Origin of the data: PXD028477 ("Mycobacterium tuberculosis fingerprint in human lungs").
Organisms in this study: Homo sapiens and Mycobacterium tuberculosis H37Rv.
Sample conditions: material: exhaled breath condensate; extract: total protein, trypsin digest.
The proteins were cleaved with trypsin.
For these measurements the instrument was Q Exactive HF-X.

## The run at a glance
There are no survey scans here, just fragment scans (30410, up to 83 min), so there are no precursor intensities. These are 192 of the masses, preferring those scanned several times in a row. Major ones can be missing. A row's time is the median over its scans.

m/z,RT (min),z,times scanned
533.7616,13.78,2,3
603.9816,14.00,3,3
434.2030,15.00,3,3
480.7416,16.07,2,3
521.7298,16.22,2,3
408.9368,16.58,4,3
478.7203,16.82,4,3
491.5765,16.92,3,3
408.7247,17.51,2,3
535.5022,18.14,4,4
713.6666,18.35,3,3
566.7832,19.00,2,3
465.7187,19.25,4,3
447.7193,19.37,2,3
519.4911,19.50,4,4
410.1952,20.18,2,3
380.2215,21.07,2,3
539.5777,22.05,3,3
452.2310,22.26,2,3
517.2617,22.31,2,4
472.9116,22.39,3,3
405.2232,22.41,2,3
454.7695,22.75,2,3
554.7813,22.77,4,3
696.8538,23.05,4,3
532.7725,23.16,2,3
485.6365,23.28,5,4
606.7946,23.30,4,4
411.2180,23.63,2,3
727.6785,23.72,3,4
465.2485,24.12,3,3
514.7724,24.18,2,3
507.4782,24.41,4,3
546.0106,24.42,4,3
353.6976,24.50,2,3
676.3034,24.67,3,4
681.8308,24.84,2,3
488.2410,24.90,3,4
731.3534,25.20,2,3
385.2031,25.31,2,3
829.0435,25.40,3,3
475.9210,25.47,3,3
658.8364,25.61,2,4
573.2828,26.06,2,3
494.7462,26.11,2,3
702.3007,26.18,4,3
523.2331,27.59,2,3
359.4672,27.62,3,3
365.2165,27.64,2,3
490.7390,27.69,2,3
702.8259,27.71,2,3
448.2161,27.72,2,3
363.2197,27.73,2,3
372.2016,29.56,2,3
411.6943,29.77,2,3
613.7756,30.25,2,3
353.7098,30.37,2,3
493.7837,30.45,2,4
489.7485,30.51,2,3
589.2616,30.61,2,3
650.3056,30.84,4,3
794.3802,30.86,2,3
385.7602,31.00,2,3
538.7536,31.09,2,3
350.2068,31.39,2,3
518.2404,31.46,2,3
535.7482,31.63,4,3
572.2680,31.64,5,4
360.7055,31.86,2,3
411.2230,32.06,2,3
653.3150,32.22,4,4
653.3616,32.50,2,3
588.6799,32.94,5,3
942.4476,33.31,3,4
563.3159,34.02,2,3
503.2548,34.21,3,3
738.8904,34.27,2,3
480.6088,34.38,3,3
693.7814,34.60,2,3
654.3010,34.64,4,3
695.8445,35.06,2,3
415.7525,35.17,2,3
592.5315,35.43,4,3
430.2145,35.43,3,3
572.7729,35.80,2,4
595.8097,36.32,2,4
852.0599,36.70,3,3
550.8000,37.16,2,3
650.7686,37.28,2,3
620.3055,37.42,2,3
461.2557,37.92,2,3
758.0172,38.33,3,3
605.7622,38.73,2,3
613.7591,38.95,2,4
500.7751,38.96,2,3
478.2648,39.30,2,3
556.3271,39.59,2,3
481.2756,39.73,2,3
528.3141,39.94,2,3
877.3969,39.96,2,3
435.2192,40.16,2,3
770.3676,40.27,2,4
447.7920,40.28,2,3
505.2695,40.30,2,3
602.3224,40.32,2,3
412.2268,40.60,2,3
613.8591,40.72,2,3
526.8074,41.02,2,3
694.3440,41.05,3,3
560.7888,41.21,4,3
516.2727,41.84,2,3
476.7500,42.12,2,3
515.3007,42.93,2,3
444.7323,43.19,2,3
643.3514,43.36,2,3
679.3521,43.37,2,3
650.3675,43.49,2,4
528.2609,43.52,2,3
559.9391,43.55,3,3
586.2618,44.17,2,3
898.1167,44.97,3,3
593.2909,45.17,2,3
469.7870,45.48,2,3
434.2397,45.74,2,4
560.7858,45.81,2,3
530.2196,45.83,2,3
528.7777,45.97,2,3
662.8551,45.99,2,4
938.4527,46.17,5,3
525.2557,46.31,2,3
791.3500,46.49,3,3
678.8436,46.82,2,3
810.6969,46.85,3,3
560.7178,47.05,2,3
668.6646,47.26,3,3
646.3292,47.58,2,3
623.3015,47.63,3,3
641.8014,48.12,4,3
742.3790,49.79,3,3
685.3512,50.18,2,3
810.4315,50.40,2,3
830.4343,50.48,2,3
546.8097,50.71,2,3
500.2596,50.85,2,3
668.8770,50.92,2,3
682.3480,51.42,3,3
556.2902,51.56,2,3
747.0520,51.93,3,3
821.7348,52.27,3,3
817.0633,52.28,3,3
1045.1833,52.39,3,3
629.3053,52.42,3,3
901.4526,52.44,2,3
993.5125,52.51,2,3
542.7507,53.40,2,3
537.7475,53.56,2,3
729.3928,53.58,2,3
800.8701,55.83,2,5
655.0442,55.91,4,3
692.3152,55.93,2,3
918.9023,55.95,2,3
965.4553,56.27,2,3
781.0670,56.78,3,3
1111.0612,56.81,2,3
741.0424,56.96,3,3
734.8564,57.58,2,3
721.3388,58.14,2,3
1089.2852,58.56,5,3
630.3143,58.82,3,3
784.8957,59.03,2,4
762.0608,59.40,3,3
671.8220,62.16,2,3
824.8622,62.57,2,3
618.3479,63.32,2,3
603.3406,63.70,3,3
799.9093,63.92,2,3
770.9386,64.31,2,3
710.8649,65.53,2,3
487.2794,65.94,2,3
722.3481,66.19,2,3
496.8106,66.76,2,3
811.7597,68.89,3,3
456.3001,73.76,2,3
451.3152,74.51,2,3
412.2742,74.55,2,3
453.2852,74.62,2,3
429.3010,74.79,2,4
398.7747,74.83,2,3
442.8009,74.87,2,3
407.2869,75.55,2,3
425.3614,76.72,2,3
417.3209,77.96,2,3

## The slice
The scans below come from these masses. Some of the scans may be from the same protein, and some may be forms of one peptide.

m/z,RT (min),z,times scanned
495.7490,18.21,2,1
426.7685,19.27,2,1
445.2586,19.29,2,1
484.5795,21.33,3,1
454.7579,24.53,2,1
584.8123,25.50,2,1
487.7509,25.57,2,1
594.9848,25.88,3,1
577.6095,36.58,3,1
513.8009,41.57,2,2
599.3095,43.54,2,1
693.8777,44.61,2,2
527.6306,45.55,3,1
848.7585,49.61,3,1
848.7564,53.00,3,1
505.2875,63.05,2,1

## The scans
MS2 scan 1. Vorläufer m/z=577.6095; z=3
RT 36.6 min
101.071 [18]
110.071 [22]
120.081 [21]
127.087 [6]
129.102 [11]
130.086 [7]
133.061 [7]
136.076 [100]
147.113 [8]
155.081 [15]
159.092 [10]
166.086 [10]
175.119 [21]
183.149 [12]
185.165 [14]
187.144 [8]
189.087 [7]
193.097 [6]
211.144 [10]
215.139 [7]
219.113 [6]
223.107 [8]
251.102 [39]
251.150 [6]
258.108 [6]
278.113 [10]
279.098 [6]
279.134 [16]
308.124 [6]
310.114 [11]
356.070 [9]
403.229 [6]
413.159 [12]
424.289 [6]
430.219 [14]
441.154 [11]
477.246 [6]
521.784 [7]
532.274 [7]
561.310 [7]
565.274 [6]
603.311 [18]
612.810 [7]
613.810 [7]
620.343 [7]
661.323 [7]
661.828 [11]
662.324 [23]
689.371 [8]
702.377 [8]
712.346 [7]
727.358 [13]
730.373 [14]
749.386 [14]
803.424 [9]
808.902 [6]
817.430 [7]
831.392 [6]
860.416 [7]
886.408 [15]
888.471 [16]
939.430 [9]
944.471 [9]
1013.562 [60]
Suggested sequence: GGYMDGHPLTVAEVER
Estimated confidence: 0.99
Protein: Large ribosomal subunit protein uL10 (rplJ, P9WHE7)
Peaks accounted for:
101.071 [18] (?)
110.071 [22] (imm. H)
120.081 [21] (?)
127.087 [6] (?)
129.102 [11] (?)
130.086 [7] (?)
133.061 [7] (?)
136.076 [100] (imm. Y)
147.113 [8] (?)
155.081 [15] (?)
159.092 [10] (?)
166.086 [10] (?)
175.119 [21] (y1)
183.149 [12] (?)
185.165 [14] (?)
187.144 [8] (?)
189.087 [7] (?)
193.097 [6] (?)
211.144 [10] (?)
215.139 [7] (?)
219.113 [6] (?)
223.107 [8] (?)
251.102 [39] (?)
251.150 [6] (?)
258.108 [6] (?)
278.113 [10] (b3)
279.098 [6] (?)
279.134 [16] (?)
308.124 [6] (?)
310.114 [11] (int DGH)
356.070 [9] (?)
403.229 [6] (y3)
413.159 [12] (?)
424.289 [6] (?)
430.219 [14] (?)
441.154 [11] (int MDGH)
477.246 [6] (?)
521.784 [7] (?)
532.274 [7] (y4)
561.310 [7] (?)
565.274 [6] (?)
603.311 [18] (y5)
612.810 [7] (?)
613.810 [7] (?)
620.343 [7] (?)
661.323 [7] (?)
661.828 [11] (?)
662.324 [23] (?)
689.371 [8] (?)
702.377 [8] (y6)
712.346 [7] (?)
727.358 [13] (y13^2+)
730.373 [14] (?)
749.386 [14] (?)
803.424 [9] (y7)
808.902 [6] (?)
817.430 [7] (?)
831.392 [6] (?)
860.416 [7] (?)
886.408 [15] (?)
888.471 [16] (?)
939.430 [9] (?)
944.471 [9] (?)
1013.562 [60] (y9)

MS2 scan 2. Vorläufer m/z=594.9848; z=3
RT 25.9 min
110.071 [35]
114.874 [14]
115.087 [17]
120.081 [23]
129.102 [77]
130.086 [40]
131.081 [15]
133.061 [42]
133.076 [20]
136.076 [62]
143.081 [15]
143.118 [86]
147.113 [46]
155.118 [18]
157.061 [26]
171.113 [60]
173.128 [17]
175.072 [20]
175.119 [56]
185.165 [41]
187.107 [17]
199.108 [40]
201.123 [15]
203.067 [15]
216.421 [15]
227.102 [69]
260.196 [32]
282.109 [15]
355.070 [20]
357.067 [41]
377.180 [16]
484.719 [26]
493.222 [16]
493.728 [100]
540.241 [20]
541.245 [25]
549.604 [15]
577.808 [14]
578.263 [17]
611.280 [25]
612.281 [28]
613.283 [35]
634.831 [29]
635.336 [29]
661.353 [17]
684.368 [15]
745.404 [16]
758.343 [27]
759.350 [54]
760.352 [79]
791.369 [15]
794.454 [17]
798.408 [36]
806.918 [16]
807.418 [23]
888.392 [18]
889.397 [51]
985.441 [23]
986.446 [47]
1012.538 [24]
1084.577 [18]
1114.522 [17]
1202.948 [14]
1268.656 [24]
Suggested sequence: VAGSTVGQATLHNASEIK
Estimated confidence: 0.90
Protein: DNA ligase A (ligA, P9WNV1)
Peaks accounted for:
110.071 [35] (imm. H)
114.874 [14] (?)
115.087 [17] (?)
120.081 [23] (?)
129.102 [77] (y1-H2O)
130.086 [40] (y1-NH3)
131.081 [15] (?)
133.061 [42] (?)
133.076 [20] (?)
136.076 [62] (?)
143.081 [15] (?)
143.118 [86] (a2)
147.113 [46] (y1)
155.118 [18] (?)
157.061 [26] (?)
171.113 [60] (b2)
173.128 [17] (?)
175.072 [20] (?)
175.119 [56] (?)
185.165 [41] (?)
187.107 [17] (?)
199.108 [40] (?)
201.123 [15] (?)
203.067 [15] (?)
216.421 [15] (?)
227.102 [69] (?)
260.196 [32] (y2)
282.109 [15] (?)
355.070 [20] (?)
357.067 [41] (?)
377.180 [16] (?)
484.719 [26] (?)
493.222 [16] (?)
493.728 [100] (?)
540.241 [20] (?)
541.245 [25] (?)
549.604 [15] (?)
577.808 [14] (?)
578.263 [17] (?)
611.280 [25] (?)
612.281 [28] (?)
613.283 [35] (?)
634.831 [29] (y12^2+)
635.336 [29] (y12^2+ iso1)
661.353 [17] (y6)
684.368 [15] (y13^2+)
745.404 [16] (?)
758.343 [27] (?)
759.350 [54] (?)
760.352 [79] (?)
791.369 [15] (?)
794.454 [17] (?)
798.408 [36] (y7)
806.918 [16] (y16^2+)
807.418 [23] (y16^2+ iso1)
888.392 [18] (?)
889.397 [51] (?)
985.441 [23] (?)
986.446 [47] (?)
1012.538 [24] (y9)
1084.577 [18] (?)
1114.522 [17] (?)
1202.948 [14] (?)
1268.656 [24] (y12)
Likely co-fragmented peptide: SDPEFAYSDR/2 at m/z 593.75, with y1 at 175.119, b2 at 203.067, y3 at 377.180, y4 at 540.241, y5 at 611.280, y6 at 758.343

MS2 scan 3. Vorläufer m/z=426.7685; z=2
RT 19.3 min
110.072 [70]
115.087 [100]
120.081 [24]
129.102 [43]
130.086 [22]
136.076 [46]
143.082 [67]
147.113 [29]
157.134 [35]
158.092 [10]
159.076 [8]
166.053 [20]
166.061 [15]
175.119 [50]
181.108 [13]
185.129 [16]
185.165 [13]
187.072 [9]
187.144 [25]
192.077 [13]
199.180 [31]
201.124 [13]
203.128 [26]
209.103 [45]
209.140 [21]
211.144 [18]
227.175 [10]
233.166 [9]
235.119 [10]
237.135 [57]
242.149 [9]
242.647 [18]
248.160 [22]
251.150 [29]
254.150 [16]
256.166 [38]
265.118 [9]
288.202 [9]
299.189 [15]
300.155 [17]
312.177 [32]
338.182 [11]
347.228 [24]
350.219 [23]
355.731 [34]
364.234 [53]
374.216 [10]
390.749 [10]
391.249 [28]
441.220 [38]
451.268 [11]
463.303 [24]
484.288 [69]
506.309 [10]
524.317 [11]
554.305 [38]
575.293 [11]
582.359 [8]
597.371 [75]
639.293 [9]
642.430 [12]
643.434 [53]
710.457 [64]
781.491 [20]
Suggested sequence: AALIHVTK
Estimated confidence: 0.99
Protein: Probable short-chain type dehydrogenase/reductase (fabG5, I6YEB6)
Peaks accounted for:
110.072 [70] (imm. H)
115.087 [100] (a2)
120.081 [24] (?)
129.102 [43] (y1-H2O)
130.086 [22] (y1-NH3)
136.076 [46] (?)
143.082 [67] (b2)
147.113 [29] (y1)
157.134 [35] (int AL-CO)
158.092 [10] (?)
159.076 [8] (?)
166.053 [20] (?)
166.061 [15] (?)
175.119 [50] (?)
181.108 [13] (?)
185.129 [16] (int AL)
185.165 [13] (?)
187.072 [9] (?)
187.144 [25] (?)
192.077 [13] (?)
199.180 [31] (int LI-CO)
201.124 [13] (int VT)
203.128 [26] (?)
209.103 [45] (?)
209.140 [21] (int HV-CO)
211.144 [18] (?)
227.175 [10] (int LI)
233.166 [9] (?)
235.119 [10] (?)
237.135 [57] (int HV)
242.149 [9] (?)
242.647 [18] (y4^2+)
248.160 [22] (y2)
251.150 [29] (int IH)
254.150 [16] (?)
256.166 [38] (b3)
265.118 [9] (?)
288.202 [9] (?)
299.189 [15] (y5^2+)
300.155 [17] (?)
312.177 [32] (?)
338.182 [11] (int HVT)
347.228 [24] (y3)
350.219 [23] (int IHV)
355.731 [34] (y6^2+)
364.234 [53] (int LIH)
374.216 [10] (?)
390.749 [10] (?)
391.249 [28] (y7^2+)
441.220 [38] (?)
451.268 [11] (int IHVT)
463.303 [24] (int LIHV)
484.288 [69] (y4)
506.309 [10] (b5)
524.317 [11] (?)
554.305 [38] (?)
575.293 [11] (?)
582.359 [8] (?)
597.371 [75] (y5)
639.293 [9] (?)
642.430 [12] (?)
643.434 [53] (?)
710.457 [64] (y6)
781.491 [20] (y7)

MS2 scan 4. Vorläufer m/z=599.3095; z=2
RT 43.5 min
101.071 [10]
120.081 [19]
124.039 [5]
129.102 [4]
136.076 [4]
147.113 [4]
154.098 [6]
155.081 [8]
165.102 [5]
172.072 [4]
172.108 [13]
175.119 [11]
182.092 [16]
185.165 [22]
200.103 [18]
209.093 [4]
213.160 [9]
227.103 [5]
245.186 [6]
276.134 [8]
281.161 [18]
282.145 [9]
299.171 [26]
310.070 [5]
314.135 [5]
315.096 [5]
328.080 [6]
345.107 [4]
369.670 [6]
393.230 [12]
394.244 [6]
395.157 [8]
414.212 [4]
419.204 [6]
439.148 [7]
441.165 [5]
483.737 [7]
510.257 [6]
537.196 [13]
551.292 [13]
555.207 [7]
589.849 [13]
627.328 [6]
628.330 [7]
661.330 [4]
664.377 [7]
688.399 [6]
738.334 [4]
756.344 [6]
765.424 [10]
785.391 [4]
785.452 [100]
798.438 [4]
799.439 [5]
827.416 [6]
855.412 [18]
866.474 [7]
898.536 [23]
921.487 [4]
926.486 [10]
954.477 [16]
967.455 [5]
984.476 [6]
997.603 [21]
Suggested sequence: (+42.01)-TTSTTLGGYVR
Estimated confidence: 0.90
Protein: Conserved integral membrane protein YrbE1A (yrbE1A, O07412)
Peaks accounted for:
101.071 [10] (?)
120.081 [19] (?)
124.039 [5] (?)
129.102 [4] (?)
136.076 [4] (imm. Y)
147.113 [4] (?)
154.098 [6] (?)
155.081 [8] (?)
165.102 [5] (?)
172.072 [4] (?)
172.108 [13] (?)
175.119 [11] (y1)
182.092 [16] (?)
185.165 [22] (?)
200.103 [18] (?)
209.093 [4] (?)
213.160 [9] (?)
227.103 [5] (b2-H2O)
245.186 [6] (?)
276.134 [8] (?)
281.161 [18] (?)
282.145 [9] (?)
299.171 [26] (?)
310.070 [5] (?)
314.135 [5] (b3-H2O)
315.096 [5] (?)
328.080 [6] (?)
345.107 [4] (?)
369.670 [6] (?)
393.230 [12] (?)
394.244 [6] (?)
395.157 [8] (?)
414.212 [4] (?)
419.204 [6] (?)
439.148 [7] (?)
441.165 [5] (?)
483.737 [7] (?)
510.257 [6] (?)
537.196 [13] (?)
551.292 [13] (y5)
555.207 [7] (?)
589.849 [13] (?)
627.328 [6] (?)
628.330 [7] (?)
661.330 [4] (?)
664.377 [7] (y6)
688.399 [6] (?)
738.334 [4] (?)
756.344 [6] (?)
765.424 [10] (y7)
785.391 [4] (?)
785.452 [100] (?)
798.438 [4] (?)
799.439 [5] (?)
827.416 [6] (?)
855.412 [18] (?)
866.474 [7] (y8)
898.536 [23] (?)
921.487 [4] (?)
926.486 [10] (?)
954.477 [16] (?)
967.455 [5] (?)
984.476 [6] (?)
997.603 [21] (?)

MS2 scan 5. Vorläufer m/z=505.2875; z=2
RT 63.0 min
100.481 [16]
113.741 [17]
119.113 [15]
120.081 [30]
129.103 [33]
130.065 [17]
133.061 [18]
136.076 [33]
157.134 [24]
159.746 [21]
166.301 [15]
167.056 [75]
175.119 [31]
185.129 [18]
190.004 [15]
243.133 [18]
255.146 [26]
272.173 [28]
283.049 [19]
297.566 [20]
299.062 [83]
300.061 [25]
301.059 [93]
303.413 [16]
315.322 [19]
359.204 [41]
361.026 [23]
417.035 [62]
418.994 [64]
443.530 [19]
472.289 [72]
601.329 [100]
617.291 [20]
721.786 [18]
Suggested sequence: (-17.03)-QLALELSPR
Estimated confidence: 0.99
Protein: Probable short-chain type dehydrogenase/reductase (fabG5, I6YEB6)
Peaks accounted for:
100.481 [16] (?)
113.741 [17] (?)
119.113 [15] (?)
120.081 [30] (?)
129.103 [33] (?)
130.065 [17] (?)
133.061 [18] (?)
136.076 [33] (?)
157.134 [24] (?)
159.746 [21] (?)
166.301 [15] (?)
167.056 [75] (?)
175.119 [31] (y1)
185.129 [18] (?)
190.004 [15] (?)
243.133 [18] (?)
255.146 [26] (y2-NH3)
272.173 [28] (y2)
283.049 [19] (?)
297.566 [20] (?)
299.062 [83] (?)
300.061 [25] (?)
301.059 [93] (?)
303.413 [16] (?)
315.322 [19] (?)
359.204 [41] (y3)
361.026 [23] (?)
417.035 [62] (?)
418.994 [64] (?)
443.530 [19] (?)
472.289 [72] (y4)
601.329 [100] (y5)
617.291 [20] (?)
721.786 [18] (?)

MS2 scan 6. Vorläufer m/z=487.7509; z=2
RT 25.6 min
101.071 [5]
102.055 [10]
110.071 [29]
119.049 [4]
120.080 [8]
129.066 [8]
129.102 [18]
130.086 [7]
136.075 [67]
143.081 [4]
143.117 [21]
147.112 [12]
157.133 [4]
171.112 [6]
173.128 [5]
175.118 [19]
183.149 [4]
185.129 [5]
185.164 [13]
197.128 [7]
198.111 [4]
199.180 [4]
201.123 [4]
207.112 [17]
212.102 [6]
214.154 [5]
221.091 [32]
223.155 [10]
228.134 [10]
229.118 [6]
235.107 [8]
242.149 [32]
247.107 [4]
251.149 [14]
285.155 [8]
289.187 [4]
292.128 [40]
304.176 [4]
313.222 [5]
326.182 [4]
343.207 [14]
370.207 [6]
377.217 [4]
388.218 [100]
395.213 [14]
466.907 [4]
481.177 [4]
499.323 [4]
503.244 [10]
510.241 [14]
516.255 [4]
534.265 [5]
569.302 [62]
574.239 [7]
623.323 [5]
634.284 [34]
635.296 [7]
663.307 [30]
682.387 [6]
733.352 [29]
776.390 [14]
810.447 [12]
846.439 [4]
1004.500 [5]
Suggested sequence: AGLVMDPGSK
Estimated confidence: 0.99
Protein: Mce-family protein Mce1A (mce1A, Q79FZ9)
Peaks accounted for:
101.071 [5] (a2)
102.055 [10] (?)
110.071 [29] (?)
119.049 [4] (?)
120.080 [8] (?)
129.066 [8] (b2)
129.102 [18] (y1-H2O)
130.086 [7] (y1-NH3)
136.075 [67] (?)
143.081 [4] (?)
143.117 [21] (?)
147.112 [12] (y1)
157.133 [4] (?)
171.112 [6] (?)
173.128 [5] (?)
175.118 [19] (?)
183.149 [4] (?)
185.129 [5] (?)
185.164 [13] (?)
197.128 [7] (?)
198.111 [4] (?)
199.180 [4] (?)
201.123 [4] (?)
207.112 [17] (?)
212.102 [6] (?)
214.154 [5] (a3)
221.091 [32] (?)
223.155 [10] (?)
228.134 [10] (?)
229.118 [6] (?)
235.107 [8] (?)
242.149 [32] (b3)
247.107 [4] (?)
251.149 [14] (?)
285.155 [8] (?)
289.187 [4] (?)
292.128 [40] (?)
304.176 [4] (?)
313.222 [5] (?)
326.182 [4] (?)
343.207 [14] (?)
370.207 [6] (y4-H2O)
377.217 [4] (?)
388.218 [100] (y4)
395.213 [14] (?)
466.907 [4] (?)
481.177 [4] (?)
499.323 [4] (?)
503.244 [10] (y5)
510.241 [14] (?)
516.255 [4] (?)
534.265 [5] (?)
569.302 [62] (?)
574.239 [7] (?)
623.323 [5] (?)
634.284 [34] (y6)
635.296 [7] (?)
663.307 [30] (?)
682.387 [6] (?)
733.352 [29] (y7)
776.390 [14] (?)
810.447 [12] (?)
846.439 [4] (y8)
1004.500 [5] (?)
Likely co-fragmented peptide: RFETELLDHM(+15.99)R/3 at m/z 488.24, with y1 at 175.118, b2 at 304.176, b4 at 534.265, y4 at 574.239, b5 at 663.307, b6 at 776.390, b8 at 1004.500

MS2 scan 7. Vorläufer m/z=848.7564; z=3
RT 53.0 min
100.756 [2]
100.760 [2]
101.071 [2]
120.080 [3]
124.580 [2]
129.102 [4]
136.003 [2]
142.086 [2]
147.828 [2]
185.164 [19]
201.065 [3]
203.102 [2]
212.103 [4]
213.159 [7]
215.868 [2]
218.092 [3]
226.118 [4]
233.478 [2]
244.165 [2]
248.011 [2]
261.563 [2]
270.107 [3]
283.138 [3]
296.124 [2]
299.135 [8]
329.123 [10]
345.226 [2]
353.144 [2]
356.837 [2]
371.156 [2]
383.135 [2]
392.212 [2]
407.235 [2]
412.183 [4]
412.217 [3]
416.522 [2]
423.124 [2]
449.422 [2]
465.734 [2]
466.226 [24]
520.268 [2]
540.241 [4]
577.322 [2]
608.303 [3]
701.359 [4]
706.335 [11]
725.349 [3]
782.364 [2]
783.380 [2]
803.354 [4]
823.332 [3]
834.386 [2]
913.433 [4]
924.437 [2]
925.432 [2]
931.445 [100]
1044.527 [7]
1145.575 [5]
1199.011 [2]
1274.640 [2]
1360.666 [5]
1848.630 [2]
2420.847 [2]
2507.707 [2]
Suggested sequence: MLWQAAGPDTISGATIPQGEQSTGK
Estimated confidence: 0.90
Protein: a variant or close relative of Immunogenic protein MPT63 (mpt63, P9WIP1)
Peaks accounted for:
100.756 [2] (?)
100.760 [2] (?)
101.071 [2] (imm. Q)
120.080 [3] (?)
124.580 [2] (?)
129.102 [4] (y1-H2O)
136.003 [2] (?)
142.086 [2] (?)
147.828 [2] (?)
185.164 [19] (?)
201.065 [3] (?)
203.102 [2] (?)
212.103 [4] (?)
213.159 [7] (?)
215.868 [2] (?)
218.092 [3] (?)
226.118 [4] (int PQ)
233.478 [2] (?)
244.165 [2] (?)
248.011 [2] (?)
261.563 [2] (?)
270.107 [3] (int GPD)
283.138 [3] (int PQG)
296.124 [2] (?)
299.135 [8] (?)
329.123 [10] (?)
345.226 [2] (?)
353.144 [2] (?)
356.837 [2] (?)
371.156 [2] (int GPDT)
383.135 [2] (?)
392.212 [2] (y4)
407.235 [2] (?)
412.183 [4] (int PQGE)
412.217 [3] (?)
416.522 [2] (?)
423.124 [2] (?)
449.422 [2] (?)
465.734 [2] (?)
466.226 [24] (y9^2+)
520.268 [2] (y5)
540.241 [4] (int PQGEQ)
577.322 [2] (?)
608.303 [3] (?)
701.359 [4] (?)
706.335 [11] (y7)
725.349 [3] (?)
782.364 [2] (?)
783.380 [2] (?)
803.354 [4] (?)
823.332 [3] (?)
834.386 [2] (y8)
913.433 [4] (y9-H2O)
924.437 [2] (?)
925.432 [2] (?)
931.445 [100] (y9)
1044.527 [7] (y10)
1145.575 [5] (y11)
1199.011 [2] (?)
1274.640 [2] (?)
1360.666 [5] (y14)
1848.630 [2] (?)
2420.847 [2] (?)
2507.707 [2] (?)

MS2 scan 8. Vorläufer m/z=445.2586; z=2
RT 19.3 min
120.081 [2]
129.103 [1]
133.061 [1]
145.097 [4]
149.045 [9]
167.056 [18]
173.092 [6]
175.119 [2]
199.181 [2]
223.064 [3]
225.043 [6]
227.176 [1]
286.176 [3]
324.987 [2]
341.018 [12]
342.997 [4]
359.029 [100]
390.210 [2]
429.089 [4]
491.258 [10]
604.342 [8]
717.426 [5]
Suggested sequence: TAIITGASR
Estimated confidence: 0.99
Protein: Probable short-chain type dehydrogenase/reductase (fabG5, I6YEB6)
Peaks accounted for:
120.081 [2] (?)
129.103 [1] (?)
133.061 [1] (?)
145.097 [4] (a2)
149.045 [9] (?)
167.056 [18] (?)
173.092 [6] (b2)
175.119 [2] (y1)
199.181 [2] (?)
223.064 [3] (?)
225.043 [6] (?)
227.176 [1] (?)
286.176 [3] (b3)
324.987 [2] (?)
341.018 [12] (?)
342.997 [4] (?)
359.029 [100] (?)
390.210 [2] (y4)
429.089 [4] (?)
491.258 [10] (y5)
604.342 [8] (y6)
717.426 [5] (y7)

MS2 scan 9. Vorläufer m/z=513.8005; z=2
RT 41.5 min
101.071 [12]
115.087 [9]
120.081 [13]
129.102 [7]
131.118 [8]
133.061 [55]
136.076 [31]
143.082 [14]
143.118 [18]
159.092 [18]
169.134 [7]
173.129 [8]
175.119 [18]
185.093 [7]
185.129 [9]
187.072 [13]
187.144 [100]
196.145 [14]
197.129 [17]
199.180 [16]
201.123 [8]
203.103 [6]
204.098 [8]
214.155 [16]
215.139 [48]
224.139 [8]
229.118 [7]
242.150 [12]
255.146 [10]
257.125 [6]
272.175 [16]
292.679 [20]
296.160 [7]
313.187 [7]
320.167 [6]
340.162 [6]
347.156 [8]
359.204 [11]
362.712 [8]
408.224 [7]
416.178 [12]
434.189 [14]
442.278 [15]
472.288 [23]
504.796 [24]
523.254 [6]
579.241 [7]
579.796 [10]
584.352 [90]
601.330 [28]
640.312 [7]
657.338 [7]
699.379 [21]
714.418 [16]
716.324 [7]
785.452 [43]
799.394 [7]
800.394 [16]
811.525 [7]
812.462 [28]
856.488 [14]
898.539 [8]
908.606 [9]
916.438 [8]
Compared with scan 5, the neutral mass is about 17.03 Da heavier. The peaks in common include that scan's y1, y2, y3, y4 and y5.
Suggested sequence: QLALELSPR
Estimated confidence: 0.99
Protein: Probable short-chain type dehydrogenase/reductase (fabG5, I6YEB6)
Peaks accounted for:
101.071 [12] (a1)
115.087 [9] (?)
120.081 [13] (?)
129.102 [7] (?)
131.118 [8] (?)
133.061 [55] (?)
136.076 [31] (?)
143.082 [14] (?)
143.118 [18] (?)
159.092 [18] (?)
169.134 [7] (?)
173.129 [8] (?)
175.119 [18] (y1)
185.093 [7] (?)
185.129 [9] (?)
187.072 [13] (?)
187.144 [100] (?)
196.145 [14] (?)
197.129 [17] (?)
199.180 [16] (?)
201.123 [8] (?)
203.103 [6] (?)
204.098 [8] (?)
214.155 [16] (a2)
215.139 [48] (?)
224.139 [8] (b2-H2O)
229.118 [7] (?)
242.150 [12] (b2)
255.146 [10] (y2-NH3)
257.125 [6] (?)
272.175 [16] (y2)
292.679 [20] (?)
296.160 [7] (b3-NH3)
313.187 [7] (b3)
320.167 [6] (?)
340.162 [6] (?)
347.156 [8] (?)
359.204 [11] (y3)
362.712 [8] (?)
408.224 [7] (?)
416.178 [12] (?)
434.189 [14] (?)
442.278 [15] (?)
472.288 [23] (y4)
504.796 [24] (precursor-H2O^2+)
523.254 [6] (?)
579.241 [7] (?)
579.796 [10] (?)
584.352 [90] (?)
601.330 [28] (y5)
640.312 [7] (?)
657.338 [7] (?)
699.379 [21] (?)
714.418 [16] (y6)
716.324 [7] (?)
785.452 [43] (y7)
799.394 [7] (?)
800.394 [16] (?)
811.525 [7] (?)
812.462 [28] (?)
856.488 [14] (?)
898.539 [8] (y8)
908.606 [9] (?)
916.438 [8] (?)

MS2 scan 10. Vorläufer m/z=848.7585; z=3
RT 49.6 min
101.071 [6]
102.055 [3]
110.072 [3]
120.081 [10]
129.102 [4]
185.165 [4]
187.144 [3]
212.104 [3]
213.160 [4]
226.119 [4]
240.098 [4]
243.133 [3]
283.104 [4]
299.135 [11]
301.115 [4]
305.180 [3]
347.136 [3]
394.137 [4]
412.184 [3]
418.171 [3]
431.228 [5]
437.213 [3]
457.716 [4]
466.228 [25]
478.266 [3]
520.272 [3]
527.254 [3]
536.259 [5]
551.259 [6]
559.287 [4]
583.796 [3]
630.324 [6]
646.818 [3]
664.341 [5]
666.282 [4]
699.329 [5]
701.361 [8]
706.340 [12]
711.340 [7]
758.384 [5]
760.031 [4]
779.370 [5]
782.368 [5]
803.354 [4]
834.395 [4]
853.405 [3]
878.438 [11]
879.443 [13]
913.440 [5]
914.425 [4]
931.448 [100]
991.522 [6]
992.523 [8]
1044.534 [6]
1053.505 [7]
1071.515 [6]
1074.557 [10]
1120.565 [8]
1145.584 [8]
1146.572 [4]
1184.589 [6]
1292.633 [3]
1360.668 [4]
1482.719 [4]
The same precursor as scan 7, but 3 min earlier. Recurring here: scan 7's y5, y7, y8, y9, y9^2+, y10, y11 and y14.
Suggested sequence: MLWQAAGPDTISGATIPQGEQSTGK
Estimated confidence: 0.90
Protein: a variant or close relative of Immunogenic protein MPT63 (mpt63, P9WIP1)
Peaks accounted for:
101.071 [6] (imm. Q)
102.055 [3] (imm. E)
110.072 [3] (?)
120.081 [10] (?)
129.102 [4] (y1-H2O)
185.165 [4] (?)
187.144 [3] (?)
212.104 [3] (?)
213.160 [4] (?)
226.119 [4] (int PQ)
240.098 [4] (?)
243.133 [3] (?)
283.104 [4] (?)
299.135 [11] (?)
301.115 [4] (?)
305.180 [3] (y3)
347.136 [3] (?)
394.137 [4] (?)
412.184 [3] (int PQGE)
418.171 [3] (?)
431.228 [5] (?)
437.213 [3] (?)
457.716 [4] (y9-NH3^2+)
466.228 [25] (y9^2+)
478.266 [3] (?)
520.272 [3] (y5)
527.254 [3] (?)
536.259 [5] (?)
551.259 [6] (?)
559.287 [4] (?)
583.796 [3] (?)
630.324 [6] (?)
646.818 [3] (?)
664.341 [5] (?)
666.282 [4] (?)
699.329 [5] (?)
701.361 [8] (?)
706.340 [12] (y7)
711.340 [7] (?)
758.384 [5] (?)
760.031 [4] (?)
779.370 [5] (?)
782.368 [5] (?)
803.354 [4] (?)
834.395 [4] (y8)
853.405 [3] (?)
878.438 [11] (?)
879.443 [13] (?)
913.440 [5] (y9-H2O)
914.425 [4] (y9-NH3)
931.448 [100] (y9)
991.522 [6] (?)
992.523 [8] (?)
1044.534 [6] (y10)
1053.505 [7] (?)
1071.515 [6] (?)
1074.557 [10] (?)
1120.565 [8] (?)
1145.584 [8] (y11)
1146.572 [4] (?)
1184.589 [6] (b11)
1292.633 [3] (?)
1360.668 [4] (y14)
1482.719 [4] (b15-H2O)

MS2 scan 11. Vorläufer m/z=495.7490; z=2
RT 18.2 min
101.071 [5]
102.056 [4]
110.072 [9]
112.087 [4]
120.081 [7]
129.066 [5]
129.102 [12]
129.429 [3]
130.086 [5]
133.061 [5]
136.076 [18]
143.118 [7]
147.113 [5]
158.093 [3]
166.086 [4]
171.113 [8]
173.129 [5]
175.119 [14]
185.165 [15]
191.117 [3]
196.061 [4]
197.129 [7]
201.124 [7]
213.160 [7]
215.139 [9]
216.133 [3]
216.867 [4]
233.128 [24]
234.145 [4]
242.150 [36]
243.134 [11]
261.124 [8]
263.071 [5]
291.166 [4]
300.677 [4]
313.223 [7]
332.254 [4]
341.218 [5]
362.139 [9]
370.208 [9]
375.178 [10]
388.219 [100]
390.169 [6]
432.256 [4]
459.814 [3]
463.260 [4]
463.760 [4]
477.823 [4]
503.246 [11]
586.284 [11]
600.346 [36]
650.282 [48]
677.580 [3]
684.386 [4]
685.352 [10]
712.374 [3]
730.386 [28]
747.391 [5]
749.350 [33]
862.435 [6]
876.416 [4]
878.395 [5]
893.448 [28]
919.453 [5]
Relative to scan 6, this peptide measures about 16.00 Da heavier. Recurring here: scan 6's b2, b3, y1, y4 and y5. Shifted by that mass: scan 6's y6 to 650.282, y7 to 749.350, y8 to 862.435.
Suggested sequence: AGLVM(+15.99)DPGSK
Estimated confidence: 0.99
Protein: Mce-family protein Mce1A (mce1A, Q79FZ9)
Peaks accounted for:
101.071 [5] (a2)
102.056 [4] (?)
110.072 [9] (?)
112.087 [4] (?)
120.081 [7] (?)
129.066 [5] (b2)
129.102 [12] (y1-H2O)
129.429 [3] (?)
130.086 [5] (y1-NH3)
133.061 [5] (?)
136.076 [18] (?)
143.118 [7] (int GL-CO)
147.113 [5] (y1)
158.093 [3] (?)
166.086 [4] (?)
171.113 [8] (int GL)
173.129 [5] (?)
175.119 [14] (?)
185.165 [15] (int LV-CO)
191.117 [3] (?)
196.061 [4] (?)
197.129 [7] (?)
201.124 [7] (?)
213.160 [7] (int LV)
215.139 [9] (?)
216.133 [3] (y2-H2O)
216.867 [4] (?)
233.128 [24] (?)
234.145 [4] (y2)
242.150 [36] (b3)
243.134 [11] (?)
261.124 [8] (?)
263.071 [5] (int M(+15.99)D)
291.166 [4] (y3)
300.677 [4] (?)
313.223 [7] (a4)
332.254 [4] (?)
341.218 [5] (b4)
362.139 [9] (int VM(+15.99)D)
370.208 [9] (y4-H2O)
375.178 [10] (y7^2+)
388.219 [100] (y4)
390.169 [6] (?)
432.256 [4] (?)
459.814 [3] (?)
463.260 [4] (?)
463.760 [4] (?)
477.823 [4] (?)
503.246 [11] (y5)
586.284 [11] (y6-CH4SO)
600.346 [36] (?)
650.282 [48] (y6)
677.580 [3] (?)
684.386 [4] (?)
685.352 [10] (y7-CH4SO)
712.374 [3] (?)
730.386 [28] (?)
747.391 [5] (?)
749.350 [33] (y7)
862.435 [6] (y8)
876.416 [4] (?)
878.395 [5] (?)
893.448 [28] (?)
919.453 [5] (y9)

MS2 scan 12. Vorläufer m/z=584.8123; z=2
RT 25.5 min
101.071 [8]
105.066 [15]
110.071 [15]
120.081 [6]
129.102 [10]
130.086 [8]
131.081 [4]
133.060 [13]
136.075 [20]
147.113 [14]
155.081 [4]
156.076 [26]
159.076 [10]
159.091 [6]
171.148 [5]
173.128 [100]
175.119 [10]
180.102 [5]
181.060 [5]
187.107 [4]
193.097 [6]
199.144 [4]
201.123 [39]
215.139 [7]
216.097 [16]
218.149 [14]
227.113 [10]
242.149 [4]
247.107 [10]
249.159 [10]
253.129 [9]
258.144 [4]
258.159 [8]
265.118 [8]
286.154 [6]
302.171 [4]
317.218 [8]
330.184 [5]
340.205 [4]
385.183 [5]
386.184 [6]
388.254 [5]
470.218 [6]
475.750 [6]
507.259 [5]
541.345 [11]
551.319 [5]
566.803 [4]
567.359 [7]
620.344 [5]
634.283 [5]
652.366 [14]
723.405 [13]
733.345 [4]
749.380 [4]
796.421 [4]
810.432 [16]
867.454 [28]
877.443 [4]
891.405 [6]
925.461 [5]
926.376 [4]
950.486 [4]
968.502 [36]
Suggested sequence: SLTGSATYAVAK
Estimated confidence: 0.99
Protein: Large ribosomal subunit protein uL10 (rplJ, P9WHE7)
Peaks accounted for:
101.071 [8] (?)
105.066 [15] (?)
110.071 [15] (?)
120.081 [6] (?)
129.102 [10] (y1-H2O)
130.086 [8] (y1-NH3)
131.081 [4] (int TG-CO)
133.060 [13] (?)
136.075 [20] (imm. Y)
147.113 [14] (y1)
155.081 [4] (?)
156.076 [26] (?)
159.076 [10] (int TG)
159.091 [6] (?)
171.148 [5] (?)
173.128 [100] (a2)
175.119 [10] (?)
180.102 [5] (?)
181.060 [5] (?)
187.107 [4] (?)
193.097 [6] (?)
199.144 [4] (?)
201.123 [39] (b2)
215.139 [7] (int LT)
216.097 [16] (int GSA)
218.149 [14] (y2)
227.113 [10] (?)
242.149 [4] (int AVA)
247.107 [10] (int TY-H2O)
249.159 [10] (?)
253.129 [9] (?)
258.144 [4] (?)
258.159 [8] (?)
265.118 [8] (int TY)
286.154 [6] (?)
302.171 [4] (b3)
317.218 [8] (y3)
330.184 [5] (?)
340.205 [4] (?)
385.183 [5] (?)
386.184 [6] (?)
388.254 [5] (y4)
470.218 [6] (?)
475.750 [6] (y10-H2O^2+)
507.259 [5] (?)
541.345 [11] (?)
551.319 [5] (y5)
566.803 [4] (?)
567.359 [7] (?)
620.344 [5] (?)
634.283 [5] (?)
652.366 [14] (y6)
723.405 [13] (y7)
733.345 [4] (?)
749.380 [4] (?)
796.421 [4] (?)
810.432 [16] (y8)
867.454 [28] (y9)
877.443 [4] (?)
891.405 [6] (?)
925.461 [5] (?)
926.376 [4] (?)
950.486 [4] (y10-H2O)
968.502 [36] (y10)

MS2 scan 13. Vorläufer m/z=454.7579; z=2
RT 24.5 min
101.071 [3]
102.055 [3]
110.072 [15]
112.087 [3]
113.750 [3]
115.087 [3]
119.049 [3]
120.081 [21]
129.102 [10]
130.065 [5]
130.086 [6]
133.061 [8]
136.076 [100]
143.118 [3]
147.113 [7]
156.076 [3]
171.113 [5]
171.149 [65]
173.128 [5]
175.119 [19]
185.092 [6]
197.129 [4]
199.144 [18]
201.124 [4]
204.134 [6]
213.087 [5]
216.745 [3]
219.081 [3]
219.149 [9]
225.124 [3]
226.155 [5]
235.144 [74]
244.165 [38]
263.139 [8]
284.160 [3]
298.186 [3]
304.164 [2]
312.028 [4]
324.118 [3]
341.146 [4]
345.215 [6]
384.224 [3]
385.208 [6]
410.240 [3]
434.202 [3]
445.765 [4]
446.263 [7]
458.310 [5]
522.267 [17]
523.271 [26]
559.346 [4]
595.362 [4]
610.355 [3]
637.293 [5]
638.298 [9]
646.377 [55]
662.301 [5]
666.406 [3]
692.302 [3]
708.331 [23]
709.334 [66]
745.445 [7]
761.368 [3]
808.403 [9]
Suggested sequence: YVSLTTPK
Estimated confidence: 0.99
Protein: Mce-family protein Mce1A (mce1A, Q79FZ9)
Peaks accounted for:
101.071 [3] (?)
102.055 [3] (?)
110.072 [15] (?)
112.087 [3] (?)
113.750 [3] (?)
115.087 [3] (?)
119.049 [3] (?)
120.081 [21] (?)
129.102 [10] (y1-H2O)
130.065 [5] (?)
130.086 [6] (y1-NH3)
133.061 [8] (?)
136.076 [100] (imm. Y)
143.118 [3] (?)
147.113 [7] (y1)
156.076 [3] (?)
171.113 [5] (?)
171.149 [65] (?)
173.128 [5] (int SL-CO)
175.119 [19] (?)
185.092 [6] (?)
197.129 [4] (?)
199.144 [18] (?)
201.124 [4] (int SL)
204.134 [6] (?)
213.087 [5] (?)
216.745 [3] (?)
219.081 [3] (?)
219.149 [9] (?)
225.124 [3] (?)
226.155 [5] (y2-H2O)
235.144 [74] (a2)
244.165 [38] (y2)
263.139 [8] (b2)
284.160 [3] (?)
298.186 [3] (?)
304.164 [2] (?)
312.028 [4] (?)
324.118 [3] (?)
341.146 [4] (?)
345.215 [6] (y3)
384.224 [3] (?)
385.208 [6] (?)
410.240 [3] (?)
434.202 [3] (?)
445.765 [4] (?)
446.263 [7] (y4)
458.310 [5] (?)
522.267 [17] (?)
523.271 [26] (?)
559.346 [4] (y5)
595.362 [4] (?)
610.355 [3] (?)
637.293 [5] (?)
638.298 [9] (?)
646.377 [55] (y6)
662.301 [5] (?)
666.406 [3] (?)
692.302 [3] (?)
708.331 [23] (?)
709.334 [66] (?)
745.445 [7] (y7)
761.368 [3] (?)
808.403 [9] (?)
Likely co-fragmented peptide: VVADAFER/2 at m/z 453.74, with y1 at 175.119, b2 at 199.144, y2 at 304.164, b4 at 385.208, y4 at 522.267, y5 at 637.293, y6 at 708.331

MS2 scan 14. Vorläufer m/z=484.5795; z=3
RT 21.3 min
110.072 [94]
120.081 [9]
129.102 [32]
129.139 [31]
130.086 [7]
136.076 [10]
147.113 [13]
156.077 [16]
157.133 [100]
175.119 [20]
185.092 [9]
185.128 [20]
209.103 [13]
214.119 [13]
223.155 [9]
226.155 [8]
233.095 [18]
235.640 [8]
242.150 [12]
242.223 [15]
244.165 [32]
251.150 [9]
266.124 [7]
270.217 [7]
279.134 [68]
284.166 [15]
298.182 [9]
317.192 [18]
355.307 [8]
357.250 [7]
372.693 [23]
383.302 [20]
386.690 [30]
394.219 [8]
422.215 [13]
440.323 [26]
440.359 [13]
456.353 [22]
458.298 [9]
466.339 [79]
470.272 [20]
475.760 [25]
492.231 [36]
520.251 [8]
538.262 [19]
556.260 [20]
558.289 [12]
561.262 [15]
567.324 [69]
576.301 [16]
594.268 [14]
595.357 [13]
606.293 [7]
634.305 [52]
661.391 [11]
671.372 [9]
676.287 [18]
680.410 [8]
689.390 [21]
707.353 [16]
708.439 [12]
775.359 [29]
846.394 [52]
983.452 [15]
Suggested sequence: ALGVGAHAVDEDAAR
Estimated confidence: 0.99
Protein: Probable short-chain type dehydrogenase/reductase (fabG5, I6YEB6)
Peaks accounted for:
110.072 [94] (imm. H)
120.081 [9] (?)
129.102 [32] (?)
129.139 [31] (?)
130.086 [7] (?)
136.076 [10] (?)
147.113 [13] (?)
156.077 [16] (?)
157.133 [100] (a2)
175.119 [20] (y1)
185.092 [9] (?)
185.128 [20] (b2)
209.103 [13] (?)
214.119 [13] (int GVG)
223.155 [9] (?)
226.155 [8] (?)
233.095 [18] (?)
235.640 [8] (?)
242.150 [12] (b3)
242.223 [15] (?)
244.165 [32] (?)
251.150 [9] (?)
266.124 [7] (int GAH)
270.217 [7] (?)
279.134 [68] (?)
284.166 [15] (?)
298.182 [9] (?)
317.192 [18] (y3)
355.307 [8] (?)
357.250 [7] (?)
372.693 [23] (?)
383.302 [20] (?)
386.690 [30] (?)
394.219 [8] (?)
422.215 [13] (?)
440.323 [26] (?)
440.359 [13] (?)
456.353 [22] (?)
458.298 [9] (?)
466.339 [79] (?)
470.272 [20] (?)
475.760 [25] (?)
492.231 [36] (y9^2+)
520.251 [8] (?)
538.262 [19] (?)
556.260 [20] (y11^2+)
558.289 [12] (?)
561.262 [15] (y5)
567.324 [69] (?)
576.301 [16] (?)
594.268 [14] (?)
595.357 [13] (?)
606.293 [7] (?)
634.305 [52] (y13^2+)
661.391 [11] (?)
671.372 [9] (?)
676.287 [18] (y6)
680.410 [8] (?)
689.390 [21] (?)
707.353 [16] (?)
708.439 [12] (?)
775.359 [29] (y7)
846.394 [52] (y8)
983.452 [15] (y9)

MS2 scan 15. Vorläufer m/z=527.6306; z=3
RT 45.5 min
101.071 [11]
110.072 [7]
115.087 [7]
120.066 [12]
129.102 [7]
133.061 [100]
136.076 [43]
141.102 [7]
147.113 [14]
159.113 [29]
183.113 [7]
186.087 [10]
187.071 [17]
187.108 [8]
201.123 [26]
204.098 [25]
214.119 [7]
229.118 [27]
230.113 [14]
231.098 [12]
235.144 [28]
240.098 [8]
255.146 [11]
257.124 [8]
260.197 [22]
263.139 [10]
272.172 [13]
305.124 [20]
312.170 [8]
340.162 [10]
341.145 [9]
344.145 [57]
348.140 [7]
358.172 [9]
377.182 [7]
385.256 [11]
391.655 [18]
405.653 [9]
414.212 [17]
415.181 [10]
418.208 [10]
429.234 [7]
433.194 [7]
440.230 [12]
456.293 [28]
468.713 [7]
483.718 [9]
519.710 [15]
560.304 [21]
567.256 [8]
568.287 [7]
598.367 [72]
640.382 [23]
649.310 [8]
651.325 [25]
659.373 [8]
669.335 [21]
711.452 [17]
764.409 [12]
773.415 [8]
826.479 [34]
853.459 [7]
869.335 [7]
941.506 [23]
Suggested sequence: YIHLIPANVNADIK
Estimated confidence: 0.99
Protein: Mce-family protein Mce1A (mce1A, Q79FZ9)
Peaks accounted for:
101.071 [11] (?)
110.072 [7] (imm. H)
115.087 [7] (?)
120.066 [12] (?)
129.102 [7] (y1-H2O)
133.061 [100] (?)
136.076 [43] (imm. Y)
141.102 [7] (?)
147.113 [14] (y1)
159.113 [29] (?)
183.113 [7] (?)
186.087 [10] (?)
187.071 [17] (?)
187.108 [8] (?)
201.123 [26] (?)
204.098 [25] (?)
214.119 [7] (?)
229.118 [27] (?)
230.113 [14] (?)
231.098 [12] (?)
235.144 [28] (?)
240.098 [8] (?)
255.146 [11] (b4-H2O^2+)
257.124 [8] (?)
260.197 [22] (y2)
263.139 [10] (?)
272.172 [13] (?)
305.124 [20] (?)
312.170 [8] (?)
340.162 [10] (?)
341.145 [9] (?)
344.145 [57] (?)
348.140 [7] (?)
358.172 [9] (?)
377.182 [7] (?)
385.256 [11] (?)
391.655 [18] (?)
405.653 [9] (?)
414.212 [17] (b3)
415.181 [10] (?)
418.208 [10] (?)
429.234 [7] (y4-NH3)
433.194 [7] (?)
440.230 [12] (?)
456.293 [28] (?)
468.713 [7] (?)
483.718 [9] (?)
519.710 [15] (?)
560.304 [21] (y5)
567.256 [8] (?)
568.287 [7] (?)
598.367 [72] (?)
640.382 [23] (b5)
649.310 [8] (?)
651.325 [25] (?)
659.373 [8] (y6)
669.335 [21] (?)
711.452 [17] (?)
764.409 [12] (?)
773.415 [8] (y7)
826.479 [34] (?)
853.459 [7] (?)
869.335 [7] (?)
941.506 [23] (y9)
Likely co-fragmented peptide: LDDLAAALPR/2 at m/z 527.80, with b2 at 229.118, y2 at 272.172, b3 at 344.145, y3 at 385.256, y4 at 456.293, y6 at 598.367, y7 at 711.452, y8 at 826.479

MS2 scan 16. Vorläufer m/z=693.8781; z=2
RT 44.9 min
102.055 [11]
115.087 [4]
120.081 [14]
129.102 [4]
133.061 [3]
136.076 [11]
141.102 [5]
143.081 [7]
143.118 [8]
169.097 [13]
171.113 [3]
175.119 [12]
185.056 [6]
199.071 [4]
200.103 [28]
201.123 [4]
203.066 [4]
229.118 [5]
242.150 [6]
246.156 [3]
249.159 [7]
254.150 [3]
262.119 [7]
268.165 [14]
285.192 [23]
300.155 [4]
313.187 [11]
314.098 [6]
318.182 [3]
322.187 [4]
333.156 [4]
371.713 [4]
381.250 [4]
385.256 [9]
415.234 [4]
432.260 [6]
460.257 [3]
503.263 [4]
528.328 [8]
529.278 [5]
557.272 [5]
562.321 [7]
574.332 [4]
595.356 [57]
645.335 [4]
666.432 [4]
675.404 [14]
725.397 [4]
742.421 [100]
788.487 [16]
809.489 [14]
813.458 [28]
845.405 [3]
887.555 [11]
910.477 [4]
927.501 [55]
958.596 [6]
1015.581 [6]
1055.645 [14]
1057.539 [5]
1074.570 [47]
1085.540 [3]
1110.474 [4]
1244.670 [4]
Suggested sequence: AAGLFNAPASQLAR
Estimated confidence: 0.99
Protein: Large ribosomal subunit protein uL10 (rplJ, P9WHE7)
Peaks accounted for:
102.055 [11] (?)
115.087 [4] (a2)
120.081 [14] (imm. F)
129.102 [4] (?)
133.061 [3] (?)
136.076 [11] (?)
141.102 [5] (int AP-CO)
143.081 [7] (b2)
143.118 [8] (int GL-CO)
169.097 [13] (int AP)
171.113 [3] (int GL)
175.119 [12] (y1)
185.056 [6] (?)
199.071 [4] (?)
200.103 [28] (b3)
201.123 [4] (?)
203.066 [4] (?)
229.118 [5] (?)
242.150 [6] (int QL)
246.156 [3] (y2)
249.159 [7] (?)
254.150 [3] (?)
262.119 [7] (int FN)
268.165 [14] (?)
285.192 [23] (a4)
300.155 [4] (?)
313.187 [11] (b4)
314.098 [6] (?)
318.182 [3] (int GLF)
322.187 [4] (?)
333.156 [4] (int FNA)
371.713 [4] (y7^2+)
381.250 [4] (?)
385.256 [9] (?)
415.234 [4] (?)
432.260 [6] (a5)
460.257 [3] (b5)
503.263 [4] (?)
528.328 [8] (?)
529.278 [5] (y10-NH3^2+)
557.272 [5] (b6-NH3)
562.321 [7] (?)
574.332 [4] (y5)
595.356 [57] (?)
645.335 [4] (b7)
666.432 [4] (?)
675.404 [14] (?)
725.397 [4] (y7-NH3)
742.421 [100] (y7)
788.487 [16] (?)
809.489 [14] (?)
813.458 [28] (y8)
845.405 [3] (?)
887.555 [11] (?)
910.477 [4] (y9-NH3)
927.501 [55] (y9)
958.596 [6] (?)
1015.581 [6] (?)
1055.645 [14] (?)
1057.539 [5] (y10-NH3)
1074.570 [47] (y10)
1085.540 [3] (?)
1110.474 [4] (?)
1244.670 [4] (y12)
Likely co-fragmented peptide: DSEPAVILTTAAAK/2 at m/z 693.88, with b2 at 203.066, y6 at 562.321, y7 at 675.404, y8 at 788.487, y9 at 887.555, y10 at 958.596, y11 at 1055.645

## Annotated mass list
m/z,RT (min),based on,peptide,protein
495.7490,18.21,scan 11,AGLVM(+15.99)DPGSK,mce1A
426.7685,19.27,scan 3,AALIHVTK,fabG5
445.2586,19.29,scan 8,TAIITGASR,fabG5
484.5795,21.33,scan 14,ALGVGAHAVDEDAAR,fabG5
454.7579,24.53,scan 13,YVSLTTPK,mce1A
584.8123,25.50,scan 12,SLTGSATYAVAK,rplJ
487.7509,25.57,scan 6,AGLVMDPGSK,mce1A
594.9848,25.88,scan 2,VAGSTVGQATLHNASEIK,ligA
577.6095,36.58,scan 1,GGYMDGHPLTVAEVER,rplJ
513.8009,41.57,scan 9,QLALELSPR,fabG5
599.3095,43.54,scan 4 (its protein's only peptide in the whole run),(+42.01)-TTSTTLGGYVR,yrbE1A (rests on one peptide)
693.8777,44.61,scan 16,AAGLFNAPASQLAR,rplJ
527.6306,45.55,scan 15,YIHLIPANVNADIK,mce1A
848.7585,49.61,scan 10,MLWQAAGPDTISGATIPQGEQSTGK,a variant or close relative of mpt63
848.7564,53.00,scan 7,MLWQAAGPDTISGATIPQGEQSTGK,a variant or close relative of mpt63
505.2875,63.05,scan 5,(-17.03)-QLALELSPR,fabG5

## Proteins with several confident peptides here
- Scans 1, 12 and 16: 3 peptides of Large ribosomal subunit protein uL10 (rplJ, P9WHE7). These scans cover residues 42-53, 107-122 and 147-160 of its 178 residues.
- Scans 3, 5, 8, 9 and 14: 4 peptides of Probable short-chain type dehydrogenase/reductase (fabG5, I6YEB6). These scans cover residues 10-18, 56-70 and 160-176 of its 260 residues.
- Scans 6, 11, 13 and 15: 3 peptides of Mce-family protein Mce1A (mce1A, Q79FZ9). These scans cover residues 54-63, 98-111 and 120-127 of its 454 residues.